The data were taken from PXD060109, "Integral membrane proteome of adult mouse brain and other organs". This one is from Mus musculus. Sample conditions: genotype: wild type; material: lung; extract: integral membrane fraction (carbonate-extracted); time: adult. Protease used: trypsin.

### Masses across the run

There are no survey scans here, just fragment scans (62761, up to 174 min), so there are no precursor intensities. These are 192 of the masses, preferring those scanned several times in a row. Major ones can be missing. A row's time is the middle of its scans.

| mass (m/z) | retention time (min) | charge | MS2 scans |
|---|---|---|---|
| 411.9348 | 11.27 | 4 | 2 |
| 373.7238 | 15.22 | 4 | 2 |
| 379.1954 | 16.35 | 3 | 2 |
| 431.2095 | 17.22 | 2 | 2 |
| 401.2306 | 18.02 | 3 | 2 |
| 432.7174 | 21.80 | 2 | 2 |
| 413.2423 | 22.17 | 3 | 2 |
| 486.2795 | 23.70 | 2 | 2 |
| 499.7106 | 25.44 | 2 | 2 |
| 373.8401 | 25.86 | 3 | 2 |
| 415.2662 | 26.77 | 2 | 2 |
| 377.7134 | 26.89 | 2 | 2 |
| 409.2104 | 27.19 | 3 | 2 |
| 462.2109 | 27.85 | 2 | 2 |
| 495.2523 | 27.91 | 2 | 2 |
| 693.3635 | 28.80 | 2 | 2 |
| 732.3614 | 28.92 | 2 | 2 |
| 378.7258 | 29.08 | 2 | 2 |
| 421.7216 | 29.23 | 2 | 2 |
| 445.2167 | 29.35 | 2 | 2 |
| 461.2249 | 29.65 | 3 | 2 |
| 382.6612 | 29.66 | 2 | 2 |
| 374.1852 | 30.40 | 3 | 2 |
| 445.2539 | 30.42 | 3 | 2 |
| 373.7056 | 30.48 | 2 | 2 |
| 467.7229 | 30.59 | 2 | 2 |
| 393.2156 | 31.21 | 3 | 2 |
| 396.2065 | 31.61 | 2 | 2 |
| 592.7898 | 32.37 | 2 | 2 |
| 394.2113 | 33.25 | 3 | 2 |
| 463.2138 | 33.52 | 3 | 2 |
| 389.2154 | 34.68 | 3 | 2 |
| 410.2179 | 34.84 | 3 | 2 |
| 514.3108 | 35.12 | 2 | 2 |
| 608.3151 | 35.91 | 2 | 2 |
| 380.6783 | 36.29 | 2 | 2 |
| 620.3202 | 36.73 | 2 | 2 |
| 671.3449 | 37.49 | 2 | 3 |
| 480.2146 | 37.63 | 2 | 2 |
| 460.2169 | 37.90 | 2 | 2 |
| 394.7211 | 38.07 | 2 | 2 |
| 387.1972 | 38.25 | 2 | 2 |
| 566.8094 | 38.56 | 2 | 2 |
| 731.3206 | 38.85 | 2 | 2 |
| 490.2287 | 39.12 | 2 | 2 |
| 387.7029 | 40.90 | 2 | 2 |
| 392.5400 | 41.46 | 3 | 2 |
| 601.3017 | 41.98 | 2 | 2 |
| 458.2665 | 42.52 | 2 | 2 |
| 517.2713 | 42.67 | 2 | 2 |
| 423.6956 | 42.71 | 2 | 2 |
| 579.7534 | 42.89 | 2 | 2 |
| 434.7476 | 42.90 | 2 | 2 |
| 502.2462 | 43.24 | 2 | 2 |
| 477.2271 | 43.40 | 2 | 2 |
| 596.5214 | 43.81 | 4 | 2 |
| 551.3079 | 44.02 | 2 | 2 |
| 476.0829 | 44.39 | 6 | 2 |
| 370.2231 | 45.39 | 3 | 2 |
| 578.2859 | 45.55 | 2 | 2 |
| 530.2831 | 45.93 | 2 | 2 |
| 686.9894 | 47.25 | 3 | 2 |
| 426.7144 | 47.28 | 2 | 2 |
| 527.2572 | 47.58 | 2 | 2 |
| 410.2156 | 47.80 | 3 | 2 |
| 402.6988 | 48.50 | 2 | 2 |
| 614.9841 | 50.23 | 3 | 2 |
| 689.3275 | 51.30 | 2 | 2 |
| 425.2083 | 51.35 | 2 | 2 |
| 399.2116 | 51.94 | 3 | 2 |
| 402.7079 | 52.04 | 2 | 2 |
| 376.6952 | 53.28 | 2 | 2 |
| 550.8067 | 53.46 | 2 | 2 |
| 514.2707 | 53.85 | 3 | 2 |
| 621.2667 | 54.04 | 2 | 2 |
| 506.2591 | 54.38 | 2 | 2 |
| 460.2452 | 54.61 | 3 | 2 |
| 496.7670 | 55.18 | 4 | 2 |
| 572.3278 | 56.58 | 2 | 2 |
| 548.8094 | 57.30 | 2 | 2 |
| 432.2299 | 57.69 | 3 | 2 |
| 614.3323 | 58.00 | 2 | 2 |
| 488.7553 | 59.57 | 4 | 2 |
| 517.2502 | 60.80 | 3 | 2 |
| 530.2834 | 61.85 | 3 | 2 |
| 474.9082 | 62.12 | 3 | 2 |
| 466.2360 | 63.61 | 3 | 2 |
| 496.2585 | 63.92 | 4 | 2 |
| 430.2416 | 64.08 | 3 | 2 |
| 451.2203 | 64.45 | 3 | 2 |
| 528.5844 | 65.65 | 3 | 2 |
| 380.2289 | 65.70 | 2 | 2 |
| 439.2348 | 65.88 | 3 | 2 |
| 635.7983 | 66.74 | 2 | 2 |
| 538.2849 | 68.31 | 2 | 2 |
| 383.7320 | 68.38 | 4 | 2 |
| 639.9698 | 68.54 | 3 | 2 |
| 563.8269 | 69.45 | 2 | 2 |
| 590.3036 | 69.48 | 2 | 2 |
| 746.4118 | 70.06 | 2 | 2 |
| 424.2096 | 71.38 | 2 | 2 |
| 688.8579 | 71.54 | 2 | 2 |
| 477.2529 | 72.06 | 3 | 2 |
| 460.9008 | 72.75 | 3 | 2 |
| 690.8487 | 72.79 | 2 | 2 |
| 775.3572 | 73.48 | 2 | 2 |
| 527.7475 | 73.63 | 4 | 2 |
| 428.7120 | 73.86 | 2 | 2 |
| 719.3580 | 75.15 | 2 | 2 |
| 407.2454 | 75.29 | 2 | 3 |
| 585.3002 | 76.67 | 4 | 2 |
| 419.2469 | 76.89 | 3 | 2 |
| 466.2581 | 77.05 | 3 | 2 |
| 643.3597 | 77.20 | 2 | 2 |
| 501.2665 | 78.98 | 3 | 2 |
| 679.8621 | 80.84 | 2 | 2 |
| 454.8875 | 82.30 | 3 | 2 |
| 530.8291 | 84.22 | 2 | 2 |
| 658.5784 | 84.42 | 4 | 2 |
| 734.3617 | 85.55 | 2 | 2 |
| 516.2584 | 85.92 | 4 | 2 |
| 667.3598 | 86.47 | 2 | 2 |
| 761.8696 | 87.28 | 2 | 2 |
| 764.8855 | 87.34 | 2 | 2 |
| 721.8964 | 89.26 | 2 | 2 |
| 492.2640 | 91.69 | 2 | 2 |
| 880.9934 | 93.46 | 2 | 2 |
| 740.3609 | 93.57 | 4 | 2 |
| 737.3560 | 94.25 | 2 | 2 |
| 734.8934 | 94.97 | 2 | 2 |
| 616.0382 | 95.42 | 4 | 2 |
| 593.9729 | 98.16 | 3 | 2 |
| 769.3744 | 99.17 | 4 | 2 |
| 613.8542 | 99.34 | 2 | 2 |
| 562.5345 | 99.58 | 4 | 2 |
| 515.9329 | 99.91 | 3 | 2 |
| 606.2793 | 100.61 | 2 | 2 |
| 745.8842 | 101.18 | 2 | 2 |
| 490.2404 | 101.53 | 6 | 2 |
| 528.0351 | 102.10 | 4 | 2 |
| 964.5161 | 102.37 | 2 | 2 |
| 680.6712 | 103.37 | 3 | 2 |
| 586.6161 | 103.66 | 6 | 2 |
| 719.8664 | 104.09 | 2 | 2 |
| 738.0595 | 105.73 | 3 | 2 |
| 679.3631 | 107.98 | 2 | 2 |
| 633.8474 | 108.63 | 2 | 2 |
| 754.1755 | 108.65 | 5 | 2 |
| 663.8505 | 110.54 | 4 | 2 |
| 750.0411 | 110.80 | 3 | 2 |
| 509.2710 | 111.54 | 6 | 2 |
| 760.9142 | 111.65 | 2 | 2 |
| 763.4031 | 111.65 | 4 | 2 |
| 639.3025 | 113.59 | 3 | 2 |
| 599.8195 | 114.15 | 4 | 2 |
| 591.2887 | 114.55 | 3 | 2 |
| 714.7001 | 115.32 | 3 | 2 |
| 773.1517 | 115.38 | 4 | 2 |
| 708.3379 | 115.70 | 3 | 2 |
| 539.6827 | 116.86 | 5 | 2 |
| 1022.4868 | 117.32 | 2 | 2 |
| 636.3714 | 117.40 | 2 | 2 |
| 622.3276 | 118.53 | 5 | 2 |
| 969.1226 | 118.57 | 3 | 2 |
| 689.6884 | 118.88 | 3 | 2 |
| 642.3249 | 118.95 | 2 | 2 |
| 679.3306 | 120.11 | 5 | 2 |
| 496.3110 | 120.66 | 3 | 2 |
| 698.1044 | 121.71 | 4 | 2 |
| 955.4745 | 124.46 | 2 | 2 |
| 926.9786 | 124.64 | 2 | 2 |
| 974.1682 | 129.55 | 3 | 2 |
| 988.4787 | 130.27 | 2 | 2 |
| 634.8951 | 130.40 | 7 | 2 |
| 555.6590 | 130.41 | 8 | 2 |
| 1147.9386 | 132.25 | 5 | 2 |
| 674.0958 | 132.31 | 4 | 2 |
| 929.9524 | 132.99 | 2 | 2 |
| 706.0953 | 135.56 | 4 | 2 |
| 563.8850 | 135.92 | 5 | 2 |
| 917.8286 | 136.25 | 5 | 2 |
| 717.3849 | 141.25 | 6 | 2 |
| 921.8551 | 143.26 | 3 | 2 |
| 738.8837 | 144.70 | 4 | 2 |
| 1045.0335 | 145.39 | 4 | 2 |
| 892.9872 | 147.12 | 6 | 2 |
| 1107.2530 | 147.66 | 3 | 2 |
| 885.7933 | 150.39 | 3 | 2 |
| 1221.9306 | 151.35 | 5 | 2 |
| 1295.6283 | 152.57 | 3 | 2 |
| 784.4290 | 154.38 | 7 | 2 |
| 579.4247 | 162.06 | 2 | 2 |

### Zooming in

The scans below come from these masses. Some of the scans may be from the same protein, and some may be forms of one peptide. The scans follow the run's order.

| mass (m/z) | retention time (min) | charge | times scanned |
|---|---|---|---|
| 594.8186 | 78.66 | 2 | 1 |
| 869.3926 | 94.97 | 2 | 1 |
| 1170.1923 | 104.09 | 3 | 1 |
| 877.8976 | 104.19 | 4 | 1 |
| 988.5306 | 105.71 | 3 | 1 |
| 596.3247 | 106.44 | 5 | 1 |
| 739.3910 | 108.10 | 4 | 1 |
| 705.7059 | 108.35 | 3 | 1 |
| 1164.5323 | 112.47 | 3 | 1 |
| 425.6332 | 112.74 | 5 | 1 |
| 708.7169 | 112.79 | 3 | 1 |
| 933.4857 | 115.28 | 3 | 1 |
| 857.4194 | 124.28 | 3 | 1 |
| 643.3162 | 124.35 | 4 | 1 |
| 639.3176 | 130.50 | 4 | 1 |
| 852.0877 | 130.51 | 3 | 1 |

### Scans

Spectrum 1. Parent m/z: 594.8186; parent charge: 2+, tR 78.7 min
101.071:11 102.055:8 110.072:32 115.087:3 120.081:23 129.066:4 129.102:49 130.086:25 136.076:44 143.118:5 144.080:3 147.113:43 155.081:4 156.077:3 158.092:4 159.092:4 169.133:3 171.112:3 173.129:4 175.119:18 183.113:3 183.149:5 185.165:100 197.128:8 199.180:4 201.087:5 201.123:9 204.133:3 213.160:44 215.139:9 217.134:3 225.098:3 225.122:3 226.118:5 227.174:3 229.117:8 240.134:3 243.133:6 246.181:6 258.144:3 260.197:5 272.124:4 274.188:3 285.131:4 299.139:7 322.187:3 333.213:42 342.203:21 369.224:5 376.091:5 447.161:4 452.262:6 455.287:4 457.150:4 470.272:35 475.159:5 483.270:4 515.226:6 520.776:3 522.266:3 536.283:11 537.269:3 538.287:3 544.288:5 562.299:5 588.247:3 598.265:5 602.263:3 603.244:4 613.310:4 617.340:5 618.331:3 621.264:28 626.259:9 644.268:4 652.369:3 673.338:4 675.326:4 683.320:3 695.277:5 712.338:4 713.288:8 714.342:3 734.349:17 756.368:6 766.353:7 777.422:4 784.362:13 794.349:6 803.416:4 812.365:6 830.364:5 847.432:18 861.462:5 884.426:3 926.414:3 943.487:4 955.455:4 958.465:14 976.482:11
Peak assignments: [(185.17, "a2"), (129.10, "y1-H2O"), (213.16, "b2"), (147.11, "y1"), (333.21, "y3"), (470.27, "y4"), (110.07, "immonium H"), (621.26, "y5"), (130.09, "y1-NH3"), (342.20, "b3"), (847.43, "y7"), (734.35, "y6"), (958.47, "y8-H2O"), (976.48, "y8"), (201.12, "VE-CO internal"), (215.14, "EL-CO internal"), (229.12, "VE internal"), (102.06, "immonium E"), (243.13, "EL internal"), (452.26, "y4-H2O"), (246.18, "y2"), (515.23, "LLC[Trioxidation]H internal"), (475.16, "C[Trioxidation]HSV internal"), (376.09, "C[Trioxidation]HS internal"), (455.29, "b4"), (199.18, "LL-CO internal"), (227.17, "LL internal"), (225.12, "EL-H2O internal"), (225.10, "HS internal")]
Candidate: LVELLC[Trioxidation]HSVK
Confidence: good

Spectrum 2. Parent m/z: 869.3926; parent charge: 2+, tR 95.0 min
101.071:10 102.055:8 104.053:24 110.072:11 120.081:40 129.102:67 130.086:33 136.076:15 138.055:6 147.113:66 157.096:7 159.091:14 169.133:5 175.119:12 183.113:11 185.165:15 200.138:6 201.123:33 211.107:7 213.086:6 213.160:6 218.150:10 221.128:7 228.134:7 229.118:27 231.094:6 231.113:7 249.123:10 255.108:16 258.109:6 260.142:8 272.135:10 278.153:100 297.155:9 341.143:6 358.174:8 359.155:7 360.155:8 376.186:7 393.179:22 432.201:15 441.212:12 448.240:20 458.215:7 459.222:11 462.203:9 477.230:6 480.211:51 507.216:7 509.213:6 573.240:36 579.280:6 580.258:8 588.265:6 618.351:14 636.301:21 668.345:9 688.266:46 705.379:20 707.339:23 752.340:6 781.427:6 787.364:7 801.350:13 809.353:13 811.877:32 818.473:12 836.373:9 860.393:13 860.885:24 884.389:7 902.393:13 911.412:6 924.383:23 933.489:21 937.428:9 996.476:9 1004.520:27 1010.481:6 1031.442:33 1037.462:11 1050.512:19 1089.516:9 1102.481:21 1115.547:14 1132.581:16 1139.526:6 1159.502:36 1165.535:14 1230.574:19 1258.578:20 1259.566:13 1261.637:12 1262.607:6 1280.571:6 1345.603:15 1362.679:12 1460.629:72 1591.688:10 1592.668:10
Peak assignments: [(278.15, "y2"), (1460.63, "b13"), (129.10, "y1-H2O"), (147.11, "y1"), (480.21, "y4"), (688.27, "b5"), (573.24, "b4"), (1159.50, "b10"), (1031.44, "b8"), (201.12, "DL-CO internal"), (130.09, "y1-NH3"), (811.88, "y14++"), (229.12, "DL internal"), (104.05, "immonium M"), (860.89, "precursor-NH3++"), (707.34, "y7"), (393.18, "y3"), (636.30, "y6"), (1102.48, "b9"), (1258.58, "b11"), (1050.51, "y10"), (1230.57, "a11"), (255.11, "b2-NH3"), (1345.60, "b12"), (159.09, "immonium W"), (1165.54, "y11"), (801.35, "b6"), (860.39, "precursor-H2O++"), (902.39, "b7"), (272.14, "b2"), (836.37, "y8"), (462.20, "y4-H2O"), (937.43, "y9"), (580.26, "b10++"), (260.14, "y2-H2O"), (102.06, "immonium E"), (228.13, "AGV internal"), (359.16, "TEAG internal"), (507.22, "b8-H2O++"), (157.10, "GV internal"), (458.22, "b3"), (884.39, "b7-H2O"), (1280.57, "y12"), (579.28, "y5"), (258.11, "EAG internal")]
Candidate: DRWDDLTEAGVSDMK
Confidence: firm

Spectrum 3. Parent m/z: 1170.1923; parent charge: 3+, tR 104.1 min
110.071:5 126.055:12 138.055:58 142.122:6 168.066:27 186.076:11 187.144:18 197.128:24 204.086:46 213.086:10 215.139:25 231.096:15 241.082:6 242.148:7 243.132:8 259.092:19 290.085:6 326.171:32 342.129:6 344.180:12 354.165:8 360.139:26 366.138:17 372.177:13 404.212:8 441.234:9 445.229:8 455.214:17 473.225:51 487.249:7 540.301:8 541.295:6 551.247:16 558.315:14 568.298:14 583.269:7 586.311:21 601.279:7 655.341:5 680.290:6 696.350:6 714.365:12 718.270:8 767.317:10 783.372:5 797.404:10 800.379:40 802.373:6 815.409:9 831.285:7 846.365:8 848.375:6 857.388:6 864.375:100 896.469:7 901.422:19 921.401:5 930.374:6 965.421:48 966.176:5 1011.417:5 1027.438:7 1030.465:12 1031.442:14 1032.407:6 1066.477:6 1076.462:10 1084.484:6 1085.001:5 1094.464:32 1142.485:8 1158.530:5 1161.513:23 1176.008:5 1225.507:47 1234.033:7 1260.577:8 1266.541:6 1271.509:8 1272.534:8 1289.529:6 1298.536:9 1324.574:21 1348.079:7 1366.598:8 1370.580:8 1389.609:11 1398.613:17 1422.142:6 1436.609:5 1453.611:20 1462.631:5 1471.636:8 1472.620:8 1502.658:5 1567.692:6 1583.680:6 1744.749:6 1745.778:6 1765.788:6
Peak assignments: [(864.38, "y7"), (473.23, "b4"), (965.42, "y8"), (1225.51, "y10"), (800.38, "y7-CH4SO"), (326.17, "b3-H2O"), (1094.46, "y9"), (360.14, "TEE internal"), (215.14, "b2"), (197.13, "b2-H2O"), (1324.57, "y11"), (586.31, "b5"), (1453.61, "y12"), (259.09, "EE internal"), (901.42, "y8-CH4SO"), (187.14, "a2"), (455.21, "b4-H2O"), (551.25, "y4"), (231.10, "TE internal"), (568.30, "b5-H2O"), (558.32, "a5"), (372.18, "EEL internal"), (1030.47, "y9-CH4SO"), (344.18, "b3"), (714.37, "b6"), (1389.61, "y12-CH4SO"), (1076.46, "y9-H2O"), (797.40, "b7-H2O"), (213.09, "TE-H2O internal"), (767.32, "y6"), (815.41, "b7"), (441.23, "PTLE internal"), (846.37, "y7-H2O"), (445.23, "a4"), (243.13, "EL internal"), (354.17, "EEL-H2O internal"), (718.27, "PSEM[Oxidation]QE internal"), (540.30, "PTLEV internal"), (404.21, "y3"), (1260.58, "y11-CH4SO"), (242.15, "LQ internal"), (487.25, "y4-CH4SO"), (896.47, "b8-H2O"), (696.35, "b6-H2O"), (241.08, "EE-H2O internal"), (1744.75, "b15"), (1084.48, "b19-NH3++"), (680.29, "y5"), (1289.53, "y22-NH3++"), (342.13, "TEE-H2O internal"), (921.40, "b16++"), (1176.01, "y20++"), (110.07, "immonium H")]
Candidate: LTEELQTVEN[Deamidated]GYHDNPTLEVMETPSEM[Oxidation]QEK
Confidence: good

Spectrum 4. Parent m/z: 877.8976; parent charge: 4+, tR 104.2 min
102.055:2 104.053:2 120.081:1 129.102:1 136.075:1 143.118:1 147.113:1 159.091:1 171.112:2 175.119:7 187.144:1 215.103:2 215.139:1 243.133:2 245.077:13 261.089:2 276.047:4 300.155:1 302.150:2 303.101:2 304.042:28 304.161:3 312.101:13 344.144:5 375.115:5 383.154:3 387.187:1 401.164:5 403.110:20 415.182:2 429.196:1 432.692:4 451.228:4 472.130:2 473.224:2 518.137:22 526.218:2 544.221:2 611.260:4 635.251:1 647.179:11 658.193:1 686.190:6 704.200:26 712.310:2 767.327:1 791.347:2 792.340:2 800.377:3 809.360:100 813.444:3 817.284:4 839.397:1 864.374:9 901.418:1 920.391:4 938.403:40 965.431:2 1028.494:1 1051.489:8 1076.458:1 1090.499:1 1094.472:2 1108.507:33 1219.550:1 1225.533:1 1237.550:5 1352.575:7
The same neutral mass as scan 3, at another charge and at about the same time. Recurring here: scan 3's b2, b4, y6, y7, y8 and y9.
Peak assignments: [(864.37, "y7"), (432.69, "y7++"), (800.38, "y7-CH4SO"), (965.43, "y8"), (104.05, "immonium M"), (473.22, "b4"), (102.06, "immonium E"), (1094.47, "y9"), (215.14, "b2"), (387.19, "y3-NH3"), (147.11, "y1"), (767.33, "y6"), (1028.49, "b18++"), (136.08, "immonium Y"), (129.10, "y1-H2O"), (187.14, "a2"), (1076.46, "y9-H2O")]
Candidate: LTEELQTVEN[Deamidated]GYHDNPTLEVMETPSEM[Oxidation]QEK
Confidence: fair
Could also be: LTEELQTVENGYHDN[Deamidated]PTLEVMETPSEM[Oxidation]QEK [speculative]; LTEELQTVENGYHDNPTLEVMETPSEM[Oxidation]QEK selected as M+1 [speculative]
Either deamidation, or the instrument picked a heavier isotope.

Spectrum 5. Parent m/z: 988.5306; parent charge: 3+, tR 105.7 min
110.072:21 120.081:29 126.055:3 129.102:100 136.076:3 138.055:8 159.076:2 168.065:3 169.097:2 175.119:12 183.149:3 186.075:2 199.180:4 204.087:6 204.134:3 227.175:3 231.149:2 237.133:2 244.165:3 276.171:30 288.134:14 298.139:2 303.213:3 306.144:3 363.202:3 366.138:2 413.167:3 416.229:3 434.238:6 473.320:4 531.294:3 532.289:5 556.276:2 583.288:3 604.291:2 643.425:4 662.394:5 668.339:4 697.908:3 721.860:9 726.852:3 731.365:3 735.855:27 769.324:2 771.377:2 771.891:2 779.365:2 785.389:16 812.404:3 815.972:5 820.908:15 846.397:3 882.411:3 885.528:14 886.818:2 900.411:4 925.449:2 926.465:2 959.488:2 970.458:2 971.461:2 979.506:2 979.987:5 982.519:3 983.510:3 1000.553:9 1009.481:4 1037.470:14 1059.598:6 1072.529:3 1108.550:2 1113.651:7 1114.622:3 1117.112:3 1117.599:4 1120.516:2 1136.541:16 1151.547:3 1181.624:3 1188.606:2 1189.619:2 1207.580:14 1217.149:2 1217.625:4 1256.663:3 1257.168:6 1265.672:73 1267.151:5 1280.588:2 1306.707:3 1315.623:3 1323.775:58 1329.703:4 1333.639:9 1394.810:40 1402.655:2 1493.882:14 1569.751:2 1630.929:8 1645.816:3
Peak assignments: [(1265.67, "y23++"), (1323.78, "y12"), (1394.81, "y13"), (276.17, "FK internal"), (120.08, "immonium F"), (735.86, "b13++"), (110.07, "immonium H"), (785.39, "b14++"), (820.91, "b15++"), (885.53, "y8"), (1493.88, "y14"), (288.13, "b3-H2O"), (175.12, "y1"), (1000.55, "y9"), (1333.64, "b12"), (1630.93, "y15"), (1257.17, "y23-NH3++"), (1059.60, "y19++"), (434.24, "b4"), (662.39, "y12++"), (815.97, "y15++"), (199.18, "IL-CO internal"), (473.32, "y4"), (643.43, "y6"), (846.40, "b8"), (413.17, "PAED internal"), (697.91, "y13++"), (303.21, "y2"), (227.18, "IL internal"), (1181.62, "y21++"), (306.14, "b3"), (1315.62, "b12-H2O"), (1117.11, "y20++"), (726.85, "b13-H2O++"), (1256.66, "y23-H2O++"), (363.20, "SFK internal"), (982.52, "b18++"), (531.29, "b5"), (416.23, "b4-H2O"), (731.37, "b7"), (959.49, "b9"), (1217.15, "y22++"), (169.10, "PA internal"), (886.82, "y24+++"), (237.13, "HV internal"), (159.08, "b2"), (298.14, "PAE internal")]
Candidate: ASFKPAEDLC[Carbamidomethyl]TLHVAPILDNQAVAVKR
Confidence: firm

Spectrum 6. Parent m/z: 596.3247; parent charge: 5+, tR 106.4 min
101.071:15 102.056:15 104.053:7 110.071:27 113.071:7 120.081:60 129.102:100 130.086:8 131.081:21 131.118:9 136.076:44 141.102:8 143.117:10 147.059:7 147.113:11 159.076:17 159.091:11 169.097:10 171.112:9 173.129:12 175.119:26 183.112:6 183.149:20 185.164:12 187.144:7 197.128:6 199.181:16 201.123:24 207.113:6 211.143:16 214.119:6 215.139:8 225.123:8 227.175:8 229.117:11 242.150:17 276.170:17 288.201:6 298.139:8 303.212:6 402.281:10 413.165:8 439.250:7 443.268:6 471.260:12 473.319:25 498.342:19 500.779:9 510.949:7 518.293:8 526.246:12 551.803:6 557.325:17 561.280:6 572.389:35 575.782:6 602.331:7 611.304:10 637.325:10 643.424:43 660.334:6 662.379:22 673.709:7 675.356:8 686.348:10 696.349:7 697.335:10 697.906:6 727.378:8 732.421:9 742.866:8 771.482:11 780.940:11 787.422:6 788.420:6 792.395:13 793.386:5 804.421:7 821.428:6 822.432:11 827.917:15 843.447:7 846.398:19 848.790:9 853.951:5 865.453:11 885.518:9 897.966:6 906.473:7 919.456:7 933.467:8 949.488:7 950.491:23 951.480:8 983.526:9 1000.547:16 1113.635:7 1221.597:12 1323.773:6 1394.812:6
Relative to scan 5, the neutral mass is about 14.02 Da heavier. Shared peaks include scan 5's y4, y6, y8, y9, y12, y12++, y13 and y13++. Shifted by that mass, divided by the ion's charge: that scan's b13++ to 742.87, b14++ to 792.40, b15++ to 827.92.
Peak assignments: [(120.08, "immonium F"), (643.42, "y6"), (572.39, "y5"), (110.07, "immonium H"), (175.12, "y1"), (473.32, "y4"), (662.38, "y12++"), (131.08, "a2"), (846.40, "b8"), (242.15, "AVA internal"), (557.33, "y10++"), (159.08, "b2"), (1000.55, "y9"), (101.07, "immonium Q"), (827.92, "b15++"), (102.06, "immonium E"), (792.40, "b14++"), (526.25, "C[Propionamide]TLH internal"), (771.48, "y7"), (402.28, "y3"), (983.53, "y9-NH3"), (848.79, "y23+++"), (885.52, "y8"), (500.78, "y9++"), (298.14, "PAE internal"), (413.17, "PAED internal"), (742.87, "b13++"), (1113.64, "y10"), (673.71, "y18+++"), (602.33, "b6"), (697.91, "y13++"), (303.21, "y2"), (443.27, "y8++"), (1394.81, "y13"), (1323.77, "y12")]
Candidate: ASFKPAEDLC[Propionamide]TLHVAPILDNQAVAVKR
Confidence: fair

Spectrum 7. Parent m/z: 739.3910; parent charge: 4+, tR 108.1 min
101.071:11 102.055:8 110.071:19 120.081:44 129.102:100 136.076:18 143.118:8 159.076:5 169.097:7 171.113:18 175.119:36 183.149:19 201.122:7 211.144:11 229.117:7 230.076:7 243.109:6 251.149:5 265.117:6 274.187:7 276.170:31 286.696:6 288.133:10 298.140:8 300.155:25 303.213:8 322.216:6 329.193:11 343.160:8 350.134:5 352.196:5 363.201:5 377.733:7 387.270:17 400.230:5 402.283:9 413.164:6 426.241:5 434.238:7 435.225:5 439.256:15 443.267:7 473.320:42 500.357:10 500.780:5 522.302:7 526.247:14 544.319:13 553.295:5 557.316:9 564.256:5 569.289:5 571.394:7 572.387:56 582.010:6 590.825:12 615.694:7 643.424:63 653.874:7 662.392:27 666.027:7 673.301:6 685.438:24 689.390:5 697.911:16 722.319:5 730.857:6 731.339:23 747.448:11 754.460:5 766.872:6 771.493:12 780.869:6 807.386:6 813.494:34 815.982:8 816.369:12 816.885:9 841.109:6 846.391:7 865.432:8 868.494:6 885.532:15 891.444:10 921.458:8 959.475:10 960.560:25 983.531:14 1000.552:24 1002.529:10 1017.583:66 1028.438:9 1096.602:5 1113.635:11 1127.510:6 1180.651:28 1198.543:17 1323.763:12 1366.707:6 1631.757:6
Compared with scan 5, the neutral mass is about 9.04 Da lighter. Shared peaks include that scan's y4, y6, y8, y9, y12, y12++, y13++ and y15++. Shifted by that mass, divided by the ion's charge: scan 5's b13++ to 731.34, b14++ to 780.87.
Peak assignments: [(643.42, "y6"), (572.39, "y5"), (120.08, "immonium F"), (473.32, "y4"), (175.12, "y1"), (276.17, "FK internal"), (662.39, "y12++"), (1000.55, "y9"), (731.34, "b13++"), (183.15, "PI-CO internal"), (110.07, "immonium H"), (171.11, "VA internal"), (697.91, "y13++"), (439.26, "PILD internal"), (885.53, "y8"), (983.53, "y9-NH3"), (526.25, "PAEDL internal"), (544.32, "y15+++"), (1323.76, "y12"), (771.49, "y7"), (101.07, "immonium Q"), (1113.64, "y10"), (211.14, "PI internal"), (747.45, "y14++"), (959.48, "b9"), (288.13, "b3-H2O"), (557.32, "y10++"), (402.28, "y3"), (303.21, "y2"), (815.98, "y15++"), (298.14, "PAE internal"), (102.06, "immonium E"), (143.12, "VA-CO internal"), (343.16, "LDN internal"), (921.46, "b17++"), (434.24, "b4"), (230.08, "DN internal"), (666.03, "y18+++"), (846.39, "b8"), (653.87, "y12-NH3++"), (615.69, "y17+++"), (229.12, "DL internal"), (169.10, "PA internal"), (443.27, "y8++"), (201.12, "DL-CO internal"), (377.73, "y7-NH3++"), (780.87, "b14++"), (286.70, "y5++"), (1631.76, "b15"), (582.01, "y16+++"), (322.22, "y6++"), (807.39, "b15-H2O++"), (243.11, "NQ internal"), (868.49, "y8-NH3"), (413.16, "PAED internal"), (841.11, "y23+++"), (754.46, "y7-NH3"), (251.15, "LH internal"), (363.20, "SFK internal"), (500.78, "y9++"), (689.39, "y13-NH3++"), (1096.60, "y10-NH3"), (553.30, "PILDN internal"), (722.32, "b13-H2O++"), (159.08, "b2"), (352.20, "TLH internal")]
Candidate: ASFKPAEDLC[Trioxidation]TLHVAPILDNQAVAVKR
Confidence: good

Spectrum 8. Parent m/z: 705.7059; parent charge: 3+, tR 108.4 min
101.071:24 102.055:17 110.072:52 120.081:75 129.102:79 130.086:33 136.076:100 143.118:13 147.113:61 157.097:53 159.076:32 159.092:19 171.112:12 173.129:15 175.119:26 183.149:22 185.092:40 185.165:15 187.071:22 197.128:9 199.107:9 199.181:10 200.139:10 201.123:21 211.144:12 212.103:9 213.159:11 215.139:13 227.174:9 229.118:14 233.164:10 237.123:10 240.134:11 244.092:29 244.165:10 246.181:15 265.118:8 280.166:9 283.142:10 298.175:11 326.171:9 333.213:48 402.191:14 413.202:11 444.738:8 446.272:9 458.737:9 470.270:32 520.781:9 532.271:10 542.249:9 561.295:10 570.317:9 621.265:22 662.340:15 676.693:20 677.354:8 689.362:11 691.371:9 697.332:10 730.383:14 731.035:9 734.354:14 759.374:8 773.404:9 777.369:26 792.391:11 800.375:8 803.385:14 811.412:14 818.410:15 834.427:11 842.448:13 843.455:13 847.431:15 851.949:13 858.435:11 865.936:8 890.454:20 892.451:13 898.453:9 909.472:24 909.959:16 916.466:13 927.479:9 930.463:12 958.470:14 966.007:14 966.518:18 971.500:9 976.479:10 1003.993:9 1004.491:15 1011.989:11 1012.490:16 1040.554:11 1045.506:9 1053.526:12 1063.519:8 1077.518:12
Relative to scan 1, the neutral mass is about 926.47 Da heavier. Shared peaks include scan 1's y1, y2, y3, y4, y5, y6, y7 and y8.
Peak assignments: [(129.10, "y1-H2O"), (147.11, "y1"), (157.10, "a2"), (110.07, "immonium H"), (333.21, "y3"), (185.09, "b2"), (130.09, "y1-NH3"), (470.27, "y4"), (909.47, "y15++"), (621.27, "y5"), (676.69, "y17+++"), (102.06, "immonium E"), (847.43, "y7"), (246.18, "y2"), (734.35, "y6"), (966.01, "y16++"), (958.47, "y8-H2O"), (851.95, "y14++"), (413.20, "b4"), (1040.55, "b9"), (298.18, "b3"), (976.48, "y8"), (542.25, "b5"), (927.48, "b8"), (280.17, "b3-H2O"), (691.37, "b12++"), (570.32, "b10++"), (520.78, "b9++"), (326.17, "PLD internal")]
Candidate: SPLDEKEKLVELLC[Trioxidation]HSVK
Confidence: good

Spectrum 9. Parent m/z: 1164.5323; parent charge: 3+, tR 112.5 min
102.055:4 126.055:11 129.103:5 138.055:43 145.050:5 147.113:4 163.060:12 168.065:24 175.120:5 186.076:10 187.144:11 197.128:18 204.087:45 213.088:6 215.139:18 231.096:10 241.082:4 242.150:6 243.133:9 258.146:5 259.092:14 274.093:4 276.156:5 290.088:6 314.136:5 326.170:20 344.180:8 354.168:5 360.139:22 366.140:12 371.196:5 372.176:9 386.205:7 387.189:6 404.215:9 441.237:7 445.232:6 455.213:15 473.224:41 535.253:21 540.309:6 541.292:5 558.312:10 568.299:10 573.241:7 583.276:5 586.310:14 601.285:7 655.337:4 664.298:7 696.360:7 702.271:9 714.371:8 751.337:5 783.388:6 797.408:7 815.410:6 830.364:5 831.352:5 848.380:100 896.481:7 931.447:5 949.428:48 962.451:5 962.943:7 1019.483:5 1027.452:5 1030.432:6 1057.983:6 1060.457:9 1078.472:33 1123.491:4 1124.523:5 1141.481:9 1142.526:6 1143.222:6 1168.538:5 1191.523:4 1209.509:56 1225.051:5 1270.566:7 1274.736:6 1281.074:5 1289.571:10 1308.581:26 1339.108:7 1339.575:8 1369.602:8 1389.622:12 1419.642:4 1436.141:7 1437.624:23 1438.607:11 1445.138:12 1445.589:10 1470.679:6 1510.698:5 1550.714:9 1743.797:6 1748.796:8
Against scan 3, the neutral mass is about 16.98 Da lighter. Shared peaks include scan 3's b2, b3, b4, b5, b6, b7 and y3.
Peak assignments: [(848.38, "y7"), (1209.51, "y10"), (949.43, "y8"), (473.22, "b4"), (1078.47, "y9"), (1308.58, "y11"), (1437.62, "y12"), (360.14, "TEE internal"), (535.25, "y4"), (326.17, "b3-H2O"), (197.13, "b2-H2O"), (215.14, "b2"), (455.21, "b4-H2O"), (586.31, "b5"), (259.09, "EE internal"), (1389.62, "y24++"), (1445.14, "y25-NH3++"), (187.14, "a2"), (231.10, "TE internal"), (568.30, "b5-H2O"), (558.31, "a5"), (1289.57, "y22++"), (404.22, "y3"), (1550.71, "y13"), (372.18, "EEL internal"), (243.13, "EL internal"), (1060.46, "y9-H2O"), (344.18, "b3"), (1748.80, "y15"), (714.37, "b6"), (664.30, "y5"), (386.21, "y3-H2O"), (797.41, "b7-H2O"), (962.94, "b17-NH3++"), (441.24, "PTLE internal"), (896.48, "b8-H2O"), (696.36, "b6-H2O"), (1339.11, "y23++"), (815.41, "b7"), (213.09, "TE-H2O internal"), (1743.80, "b15"), (1470.68, "b26-NH3++"), (445.23, "a4"), (387.19, "y3-NH3"), (242.15, "LQ internal"), (1057.98, "y18++"), (751.34, "y6"), (1225.05, "y21++"), (129.10, "y1-H2O"), (830.36, "y7-H2O"), (354.17, "EEL-H2O internal"), (962.45, "b17-H2O++"), (258.15, "y2-H2O"), (371.20, "ELQ internal"), (831.35, "y7-NH3"), (276.16, "y2"), (314.14, "PSE internal"), (1019.48, "b18-NH3++"), (147.11, "y1"), (1191.52, "y10-H2O"), (102.06, "immonium E"), (241.08, "EE-H2O internal")]
Candidate: LTEELQTVENGYHDNPTLEVMETPSEMQEK
Confidence: firm

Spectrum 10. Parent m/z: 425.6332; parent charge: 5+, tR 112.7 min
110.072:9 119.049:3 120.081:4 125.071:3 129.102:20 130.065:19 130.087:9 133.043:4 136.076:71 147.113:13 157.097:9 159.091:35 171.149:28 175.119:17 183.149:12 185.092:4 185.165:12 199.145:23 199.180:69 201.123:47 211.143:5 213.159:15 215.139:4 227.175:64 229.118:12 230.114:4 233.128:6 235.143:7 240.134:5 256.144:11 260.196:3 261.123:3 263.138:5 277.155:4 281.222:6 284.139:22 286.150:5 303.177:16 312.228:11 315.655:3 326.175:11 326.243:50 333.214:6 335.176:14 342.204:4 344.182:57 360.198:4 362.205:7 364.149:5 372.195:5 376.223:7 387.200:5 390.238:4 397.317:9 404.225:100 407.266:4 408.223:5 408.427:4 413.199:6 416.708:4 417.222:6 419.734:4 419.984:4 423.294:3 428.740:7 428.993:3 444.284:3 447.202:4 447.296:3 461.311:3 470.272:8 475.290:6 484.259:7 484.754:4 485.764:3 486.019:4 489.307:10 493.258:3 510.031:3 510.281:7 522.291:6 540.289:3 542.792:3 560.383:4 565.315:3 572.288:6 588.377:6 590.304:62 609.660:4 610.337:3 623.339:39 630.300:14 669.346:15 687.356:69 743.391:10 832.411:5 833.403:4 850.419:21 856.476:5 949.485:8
Against scan 8, this peptide measures about 9.03 Da heavier. Shared peaks include scan 8's b2, b4, y1, y3 and y4. Shifted by that mass: scan 8's y5 to 630.30, y6 to 743.39, y7 to 856.48.
Peak assignments: [(129.10, "y1-H2O"), (630.30, "y5"), (147.11, "y1"), (743.39, "y6"), (110.07, "immonium H"), (157.10, "a2"), (130.09, "y1-NH3"), (470.27, "y4"), (362.21, "y9+++"), (428.74, "y7++"), (484.26, "y8-H2O++"), (413.20, "b4"), (333.21, "y3"), (856.48, "y7"), (372.20, "y6++"), (133.04, "immonium C(cam)"), (484.75, "y8-NH3++"), (185.09, "b2"), (609.66, "y15+++"), (419.73, "y7-H2O++"), (493.26, "y8++"), (542.79, "y9++"), (315.66, "y5++")]
Candidate: SPLDEKEKLVELLC[Carbamidomethyl]HSVK
Confidence: good
Likely interfering peptide: LLVVYPWTQR, charge 3, m/z 425.58; its peaks: y1 175.12, b2 227.18, y2 303.18, b3 326.24, y3 404.23, b5 588.38, y4 590.30, y5 687.36, y6 850.42, y7 949.49

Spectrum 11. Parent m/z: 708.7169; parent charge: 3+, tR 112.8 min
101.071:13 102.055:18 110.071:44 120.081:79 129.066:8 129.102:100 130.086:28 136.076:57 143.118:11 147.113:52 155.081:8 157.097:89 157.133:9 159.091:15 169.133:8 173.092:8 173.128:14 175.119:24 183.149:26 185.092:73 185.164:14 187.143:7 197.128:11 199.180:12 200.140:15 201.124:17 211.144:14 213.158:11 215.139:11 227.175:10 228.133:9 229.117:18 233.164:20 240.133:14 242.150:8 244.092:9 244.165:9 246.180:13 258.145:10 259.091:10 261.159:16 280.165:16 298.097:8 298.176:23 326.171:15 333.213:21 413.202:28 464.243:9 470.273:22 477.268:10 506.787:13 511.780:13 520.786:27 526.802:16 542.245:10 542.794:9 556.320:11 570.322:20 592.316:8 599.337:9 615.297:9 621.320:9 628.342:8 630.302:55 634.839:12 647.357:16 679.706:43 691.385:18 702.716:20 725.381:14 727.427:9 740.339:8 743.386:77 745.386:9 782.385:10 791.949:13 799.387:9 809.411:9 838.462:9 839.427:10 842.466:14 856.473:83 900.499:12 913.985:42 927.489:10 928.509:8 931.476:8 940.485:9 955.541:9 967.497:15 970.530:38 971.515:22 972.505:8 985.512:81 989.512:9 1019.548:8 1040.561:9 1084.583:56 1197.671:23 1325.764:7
The same neutral mass as scan 10, in a different charge state and at about the same time. The peaks in common include scan 10's b4, y1, y3, y4, y5, y6, y7 and y9++.
Peak assignments: [(129.10, "y1-H2O"), (157.10, "a2"), (856.47, "y7"), (985.51, "y8"), (743.39, "y6"), (185.09, "b2"), (1084.58, "y9"), (630.30, "y5"), (147.11, "y1"), (110.07, "immonium H"), (679.71, "y17+++"), (913.99, "y15++"), (970.53, "y16++"), (413.20, "b4"), (130.09, "y1-NH3"), (520.79, "b9++"), (183.15, "PL-CO internal"), (1197.67, "y10"), (298.18, "b3"), (470.27, "y4"), (333.21, "y3"), (702.72, "precursor-H2O+++"), (570.32, "b10++"), (229.12, "LD internal"), (691.39, "b12++"), (102.06, "immonium E"), (201.12, "LD-CO internal"), (280.17, "b3-H2O"), (647.36, "y16+++"), (967.50, "y8-H2O"), (326.17, "PLD internal"), (211.14, "PL internal"), (240.13, "EK-H2O internal"), (725.38, "y6-H2O"), (185.16, "LV-CO internal"), (511.78, "b9-H2O++"), (246.18, "y2"), (791.95, "y13++"), (199.18, "LL-CO internal"), (634.84, "b11++"), (213.16, "LV internal"), (542.25, "b5"), (258.15, "EK internal"), (927.49, "b8"), (227.18, "LL internal"), (799.39, "b7"), (542.79, "y9++"), (599.34, "y10++"), (1040.56, "b9"), (838.46, "y7-H2O"), (989.51, "b17++"), (464.24, "b8++"), (931.48, "b16-NH3++"), (298.10, "C[Carbamidomethyl]H internal"), (1325.76, "y11")]
Candidate: SPLDEKEKLVELLC[Carbamidomethyl]HSVK
Confidence: firm

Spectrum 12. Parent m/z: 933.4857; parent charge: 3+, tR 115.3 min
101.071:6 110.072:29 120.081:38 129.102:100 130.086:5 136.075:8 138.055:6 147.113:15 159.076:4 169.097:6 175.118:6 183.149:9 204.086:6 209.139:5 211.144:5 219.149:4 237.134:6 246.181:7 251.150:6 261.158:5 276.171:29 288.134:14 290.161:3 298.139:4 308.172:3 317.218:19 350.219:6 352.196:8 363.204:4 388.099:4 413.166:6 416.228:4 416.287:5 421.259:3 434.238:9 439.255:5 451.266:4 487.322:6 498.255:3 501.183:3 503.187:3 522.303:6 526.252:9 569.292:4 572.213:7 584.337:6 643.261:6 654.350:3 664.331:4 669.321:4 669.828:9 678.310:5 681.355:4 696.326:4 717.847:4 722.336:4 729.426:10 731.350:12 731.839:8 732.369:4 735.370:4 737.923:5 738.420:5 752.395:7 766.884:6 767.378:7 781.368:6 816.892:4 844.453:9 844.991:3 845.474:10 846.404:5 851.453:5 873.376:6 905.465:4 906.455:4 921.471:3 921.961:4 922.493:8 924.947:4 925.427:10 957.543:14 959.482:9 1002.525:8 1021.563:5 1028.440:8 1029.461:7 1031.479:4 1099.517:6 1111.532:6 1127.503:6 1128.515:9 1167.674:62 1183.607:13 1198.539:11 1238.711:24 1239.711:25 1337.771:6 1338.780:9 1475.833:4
Against scan 7, the neutral mass is about 156.10 Da lighter. Shared peaks include that scan's b2, b4, b8, b9, b13++ and b17++. Shifted by that mass: scan 7's y2 to 147.11 (y1 here), y3 to 246.18 (y2 here), y4 to 317.22 (y3 here), y5 to 416.29 (y4 here), y6 to 487.32 (y5 here).
Peak assignments: [(129.10, "y1-H2O"), (1167.67, "y11"), (120.08, "immonium F"), (110.07, "immonium H"), (1239.71, "y12 M+1"), (1238.71, "y12"), (317.22, "y3"), (147.11, "y1"), (288.13, "b3-H2O"), (957.54, "y9"), (731.35, "b13++"), (729.43, "y7"), (526.25, "PAEDL internal"), (844.45, "y8"), (434.24, "b4"), (959.48, "b9"), (1338.78, "y13 M+1"), (352.20, "TLH internal"), (246.18, "y2"), (1337.77, "y13"), (350.22, "LHV internal"), (487.32, "y5"), (584.34, "y11++"), (413.17, "PAED internal"), (101.07, "immonium Q"), (416.29, "y4"), (439.26, "PILD internal"), (130.09, "y1-NH3"), (737.92, "y14++"), (738.42, "y14++ M+1"), (846.40, "b8"), (681.36, "PILDNQ internal"), (416.23, "b4-H2O"), (159.08, "b2"), (451.27, "TLHV internal"), (363.20, "SFK internal"), (298.14, "PAE internal"), (722.34, "b13-H2O++"), (421.26, "LHVA internal"), (308.17, "HVA internal"), (844.99, "y16++"), (921.47, "b17++")]
Candidate: ASFKPAEDLC[Trioxidation]TLHVAPILDNQAVAVK
Confidence: good

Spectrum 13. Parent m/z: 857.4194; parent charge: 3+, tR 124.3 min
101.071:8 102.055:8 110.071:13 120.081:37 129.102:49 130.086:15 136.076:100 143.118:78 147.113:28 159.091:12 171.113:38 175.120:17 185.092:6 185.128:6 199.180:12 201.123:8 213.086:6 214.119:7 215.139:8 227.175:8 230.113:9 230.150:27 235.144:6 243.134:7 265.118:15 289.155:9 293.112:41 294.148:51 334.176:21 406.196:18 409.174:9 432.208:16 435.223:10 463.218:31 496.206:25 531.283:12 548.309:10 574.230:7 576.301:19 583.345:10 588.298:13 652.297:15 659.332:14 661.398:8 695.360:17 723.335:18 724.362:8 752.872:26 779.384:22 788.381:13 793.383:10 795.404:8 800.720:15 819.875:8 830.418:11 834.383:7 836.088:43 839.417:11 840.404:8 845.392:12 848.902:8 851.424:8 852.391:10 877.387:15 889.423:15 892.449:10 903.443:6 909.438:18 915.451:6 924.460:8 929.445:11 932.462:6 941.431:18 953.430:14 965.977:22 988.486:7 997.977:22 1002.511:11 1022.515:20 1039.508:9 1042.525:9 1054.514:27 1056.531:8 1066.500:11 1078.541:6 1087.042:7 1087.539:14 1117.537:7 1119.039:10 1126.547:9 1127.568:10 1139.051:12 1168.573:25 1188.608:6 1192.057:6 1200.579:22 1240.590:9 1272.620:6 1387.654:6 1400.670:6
Peak assignments: [(136.08, "immonium Y"), (143.12, "a2"), (294.15, "y2"), (129.10, "y1-H2O"), (836.09, "precursor-CH4SO+++"), (293.11, "YE internal"), (171.11, "b2"), (463.22, "b4"), (147.11, "y1"), (230.15, "y2-CH4SO"), (1054.51, "y18++"), (752.87, "b12++"), (1168.57, "y20-CH4SO++"), (496.21, "y4"), (1200.58, "y20++"), (997.98, "y17++"), (965.98, "y17-CH4SO++"), (334.18, "b3"), (1022.52, "y18-CH4SO++"), (576.30, "b5"), (723.34, "y7"), (909.44, "y16-CH4SO++"), (941.43, "y16++"), (406.20, "YEL internal"), (695.36, "b11++"), (432.21, "y4-CH4SO"), (800.72, "y20+++"), (265.12, "YE-CO internal"), (652.30, "y6"), (130.09, "y1-NH3"), (889.42, "y9-CH4SO"), (877.39, "y15++"), (659.33, "y7-CH4SO"), (1087.54, "y19-CH4SO++ M+1"), (953.43, "y9"), (788.38, "y8-CH4SO"), (588.30, "y6-CH4SO"), (199.18, "LL-CO internal"), (1139.05, "b20++"), (159.09, "immonium W"), (845.39, "y15-CH4SO++"), (1002.51, "y10-CH4SO"), (1066.50, "y10"), (435.22, "a4"), (1119.04, "y19++"), (548.31, "a5"), (409.17, "y3"), (215.14, "LT internal"), (924.46, "b15++"), (102.06, "immonium E"), (819.88, "y14++"), (227.18, "LL internal"), (1117.54, "y11-CH4SO"), (243.13, "EL internal"), (1087.04, "y19-CH4SO++"), (988.49, "b17++"), (1192.06, "y20-NH3++"), (915.45, "b15-H2O++")]
Candidate: AVYELLKDRWDDLTEAGVSDM[Oxidation]K
Confidence: firm

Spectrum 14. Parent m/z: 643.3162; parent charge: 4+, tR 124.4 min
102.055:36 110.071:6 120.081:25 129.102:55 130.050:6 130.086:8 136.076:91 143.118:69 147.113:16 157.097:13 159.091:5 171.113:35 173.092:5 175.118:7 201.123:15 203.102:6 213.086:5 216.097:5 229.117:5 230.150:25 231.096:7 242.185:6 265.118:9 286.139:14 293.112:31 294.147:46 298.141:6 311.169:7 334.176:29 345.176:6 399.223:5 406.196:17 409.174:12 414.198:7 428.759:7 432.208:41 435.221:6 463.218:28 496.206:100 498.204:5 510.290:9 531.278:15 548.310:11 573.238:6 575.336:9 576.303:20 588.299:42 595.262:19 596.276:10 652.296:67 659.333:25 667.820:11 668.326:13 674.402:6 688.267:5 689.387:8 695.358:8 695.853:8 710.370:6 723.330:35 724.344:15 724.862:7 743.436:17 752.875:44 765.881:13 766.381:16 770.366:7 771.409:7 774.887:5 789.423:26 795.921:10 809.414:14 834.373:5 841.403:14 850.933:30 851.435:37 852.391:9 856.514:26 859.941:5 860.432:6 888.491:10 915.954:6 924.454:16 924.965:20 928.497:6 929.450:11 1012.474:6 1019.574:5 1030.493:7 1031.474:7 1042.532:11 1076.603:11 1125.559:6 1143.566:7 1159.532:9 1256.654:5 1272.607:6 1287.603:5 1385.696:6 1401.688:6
Same neutral mass as scan 13, at another charge and at about the same time. Shared peaks include scan 13's b12++, b15++, y1, y2, y3, y4, y6 and y7.
Peak assignments: [(496.21, "y4"), (136.08, "immonium Y"), (143.12, "a2"), (652.30, "y6"), (129.10, "y1-H2O"), (294.15, "y2"), (752.88, "b12++"), (588.30, "y6-CH4SO"), (432.21, "y4-CH4SO"), (851.44, "b14-NH3++"), (102.06, "immonium E"), (171.11, "b2"), (723.33, "y7"), (293.11, "YE internal"), (850.93, "b14-H2O++"), (334.18, "b3"), (463.22, "b4"), (230.15, "y2-CH4SO"), (659.33, "b17+++"), (576.30, "b5"), (406.20, "YEL internal"), (147.11, "y1"), (924.45, "b15++"), (531.28, "y5-CH4SO"), (201.12, "DL-CO internal"), (809.41, "b13++"), (157.10, "GV internal"), (409.17, "y3"), (548.31, "a5"), (265.12, "YE-CO internal"), (695.85, "b11++ M+1"), (695.36, "b11++"), (689.39, "b6"), (130.09, "y1-NH3"), (231.10, "TE internal"), (345.18, "y3-CH4SO"), (298.14, "y5++"), (915.95, "b15-NH3++"), (573.24, "DRWD internal"), (435.22, "a4"), (242.19, "LK internal"), (203.10, "TE-CO internal"), (229.12, "DL internal"), (159.09, "immonium W"), (213.09, "TE-H2O internal"), (834.37, "y8-H2O"), (859.94, "b14++")]
Candidate: AVYELLKDRWDDLTEAGVSDM[Oxidation]K
Confidence: firm

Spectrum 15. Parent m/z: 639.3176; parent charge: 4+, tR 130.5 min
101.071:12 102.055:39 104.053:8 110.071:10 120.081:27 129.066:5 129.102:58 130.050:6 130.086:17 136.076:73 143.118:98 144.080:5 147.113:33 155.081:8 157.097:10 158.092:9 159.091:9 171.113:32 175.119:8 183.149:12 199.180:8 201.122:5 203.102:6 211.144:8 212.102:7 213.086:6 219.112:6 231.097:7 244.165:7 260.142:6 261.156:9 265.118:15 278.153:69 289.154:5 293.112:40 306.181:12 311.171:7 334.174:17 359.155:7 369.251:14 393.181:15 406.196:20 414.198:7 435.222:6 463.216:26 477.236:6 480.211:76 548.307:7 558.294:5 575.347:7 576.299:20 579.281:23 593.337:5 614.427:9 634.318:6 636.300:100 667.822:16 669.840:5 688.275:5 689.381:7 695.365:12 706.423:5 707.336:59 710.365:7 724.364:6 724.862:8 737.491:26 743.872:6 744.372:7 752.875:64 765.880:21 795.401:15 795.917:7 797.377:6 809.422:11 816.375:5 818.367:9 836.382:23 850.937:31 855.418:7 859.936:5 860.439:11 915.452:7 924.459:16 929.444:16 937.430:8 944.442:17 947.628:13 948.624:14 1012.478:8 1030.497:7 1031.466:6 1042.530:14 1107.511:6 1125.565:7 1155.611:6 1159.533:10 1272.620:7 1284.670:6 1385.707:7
Relative to scan 14, the neutral mass is about 15.99 Da lighter. Recurring here: scan 14's b5, b6, b11++, b12++, b13++, b14++, b15++ and y1. Shifted by that mass: that scan's y2 to 278.15, y3 to 393.18, y4 to 480.21, y6 to 636.30, y7 to 707.34.
Peak assignments: [(636.30, "y6"), (143.12, "a2"), (480.21, "y4"), (136.08, "immonium Y"), (278.15, "y2"), (752.88, "b12++"), (707.34, "y7"), (129.10, "y1-H2O"), (293.11, "YE internal"), (102.06, "immonium E"), (147.11, "y1"), (171.11, "b2"), (850.94, "b14-H2O++"), (463.22, "b4"), (579.28, "y5"), (836.38, "y8"), (406.20, "YEL internal"), (576.30, "b5"), (334.17, "b3"), (130.09, "y1-NH3"), (924.46, "b15++"), (393.18, "y3"), (265.12, "YE-CO internal"), (101.07, "AG-CO internal"), (306.18, "a3"), (695.37, "b11++"), (809.42, "b13++"), (860.44, "b14++ M+1"), (157.10, "GV internal"), (818.37, "y8-H2O"), (159.09, "immonium W"), (104.05, "immonium M"), (937.43, "y9"), (689.38, "b6"), (548.31, "a5"), (915.45, "b15-H2O++"), (231.10, "TE internal"), (359.16, "TEAG internal"), (744.37, "b12-NH3++"), (203.10, "TE-CO internal"), (213.09, "TE-H2O internal"), (260.14, "y2-H2O"), (743.87, "b12-H2O++"), (435.22, "a4"), (859.94, "b14++"), (129.07, "AG internal"), (558.29, "b5-H2O")]
Candidate: AVYELLKDRWDDLTEAGVSDMK
Confidence: firm

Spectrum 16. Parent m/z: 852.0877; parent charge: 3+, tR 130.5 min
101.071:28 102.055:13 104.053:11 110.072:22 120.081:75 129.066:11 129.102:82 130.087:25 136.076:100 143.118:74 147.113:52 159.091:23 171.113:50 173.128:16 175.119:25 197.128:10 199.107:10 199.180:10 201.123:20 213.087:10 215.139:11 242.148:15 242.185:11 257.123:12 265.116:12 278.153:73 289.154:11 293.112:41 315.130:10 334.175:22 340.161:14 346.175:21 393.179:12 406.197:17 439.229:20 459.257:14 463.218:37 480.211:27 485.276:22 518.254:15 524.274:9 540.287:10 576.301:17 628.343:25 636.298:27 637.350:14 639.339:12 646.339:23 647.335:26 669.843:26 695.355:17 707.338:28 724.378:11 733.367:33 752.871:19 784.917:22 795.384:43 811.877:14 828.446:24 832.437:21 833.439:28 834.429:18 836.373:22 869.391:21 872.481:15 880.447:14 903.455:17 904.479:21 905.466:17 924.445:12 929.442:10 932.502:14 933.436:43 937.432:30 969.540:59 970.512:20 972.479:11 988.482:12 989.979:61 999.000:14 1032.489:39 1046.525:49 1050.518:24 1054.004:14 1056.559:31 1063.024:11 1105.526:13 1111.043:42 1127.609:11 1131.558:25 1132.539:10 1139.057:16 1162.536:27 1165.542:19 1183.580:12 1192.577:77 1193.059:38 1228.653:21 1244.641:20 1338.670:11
Same neutral mass as scan 15, at another charge and at about the same time. Shared peaks include scan 15's y1, y2, y3, y4, y6, y7, y8 and y9.
Peak assignments: [(136.08, "immonium Y"), (129.10, "y1-H2O"), (1192.58, "y20++"), (143.12, "a2"), (278.15, "y2"), (989.98, "y17++"), (147.11, "y1"), (171.11, "b2"), (1046.53, "y18++"), (933.44, "y16++"), (795.38, "y20+++"), (1111.04, "y19++"), (293.11, "YE internal"), (1032.49, "y10-H2O"), (463.22, "b4"), (937.43, "y9"), (707.34, "y7"), (636.30, "y6"), (480.21, "y4"), (130.09, "y1-NH3"), (1050.52, "y10"), (159.09, "immonium W"), (334.18, "b3"), (836.37, "y8"), (869.39, "y15++"), (752.87, "b12++"), (1165.54, "y11"), (406.20, "YEL internal"), (695.36, "b11++"), (576.30, "b5"), (1139.06, "b20++"), (932.50, "b8"), (811.88, "y14++"), (102.06, "immonium E"), (1183.58, "y20-H2O++"), (265.12, "YE-CO internal"), (393.18, "y3"), (988.48, "b17++"), (104.05, "immonium M"), (215.14, "LT internal"), (242.19, "LK internal"), (197.13, "LT-H2O internal")]
Candidate: AVYELLKDRWDDLTEAGVSDMK
Confidence: firm
Likely interfering peptide: AGQTVTVWAANAGVTASPPTDLIWK, charge 3, m/z 852.11; its peaks: b2 129.07, b3 257.12, y7 872.48, y8 969.54, y10 1127.61, y11 1228.65

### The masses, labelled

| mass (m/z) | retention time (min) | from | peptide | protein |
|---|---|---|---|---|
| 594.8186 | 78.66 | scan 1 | LVELLC[Trioxidation]HSVK | Podxl |
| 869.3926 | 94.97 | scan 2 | DRWDDLTEAGVSDMK | Podxl |
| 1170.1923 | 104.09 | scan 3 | LTEELQTVEN[Deamidated]GYHDNPTLEVMETPSEM[Oxidation]QEK | Podxl |
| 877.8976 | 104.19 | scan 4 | LTEELQTVEN[Deamidated]GYHDNPTLEVMETPSEM[Oxidation]QEK (uncertain) | Podxl |
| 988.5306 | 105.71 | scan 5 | ASFKPAEDLC[Carbamidomethyl]TLHVAPILDNQAVAVKR | Podxl |
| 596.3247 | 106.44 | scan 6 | ASFKPAEDLC[Propionamide]TLHVAPILDNQAVAVKR (uncertain) | Podxl, if the peptide is right |
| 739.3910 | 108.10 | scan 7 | ASFKPAEDLC[Trioxidation]TLHVAPILDNQAVAVKR | Podxl |
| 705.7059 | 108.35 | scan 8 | SPLDEKEKLVELLC[Trioxidation]HSVK | Podxl |
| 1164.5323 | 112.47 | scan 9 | LTEELQTVENGYHDNPTLEVMETPSEMQEK | Podxl |
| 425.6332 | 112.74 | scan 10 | SPLDEKEKLVELLC[Carbamidomethyl]HSVK | Podxl |
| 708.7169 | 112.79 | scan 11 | SPLDEKEKLVELLC[Carbamidomethyl]HSVK | Podxl |
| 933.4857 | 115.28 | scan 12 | ASFKPAEDLC[Trioxidation]TLHVAPILDNQAVAVK | Podxl |
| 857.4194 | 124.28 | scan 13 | AVYELLKDRWDDLTEAGVSDM[Oxidation]K | Podxl |
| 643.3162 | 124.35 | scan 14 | AVYELLKDRWDDLTEAGVSDM[Oxidation]K | Podxl |
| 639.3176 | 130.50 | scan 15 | AVYELLKDRWDDLTEAGVSDMK | Podxl |
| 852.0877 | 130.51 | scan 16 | AVYELLKDRWDDLTEAGVSDMK | Podxl |

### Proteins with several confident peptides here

- Scans 1, 2, 3, 4, 5, 7, 8, 9, 10, 11, 12, 13, 14, 15 and 16: 7 peptides of Podocalyxin (Podxl, Q9R0M4). These scans cover residues 313-357, 368-389 and 441-470 of its 503 residues. Scan 6 may belong here too.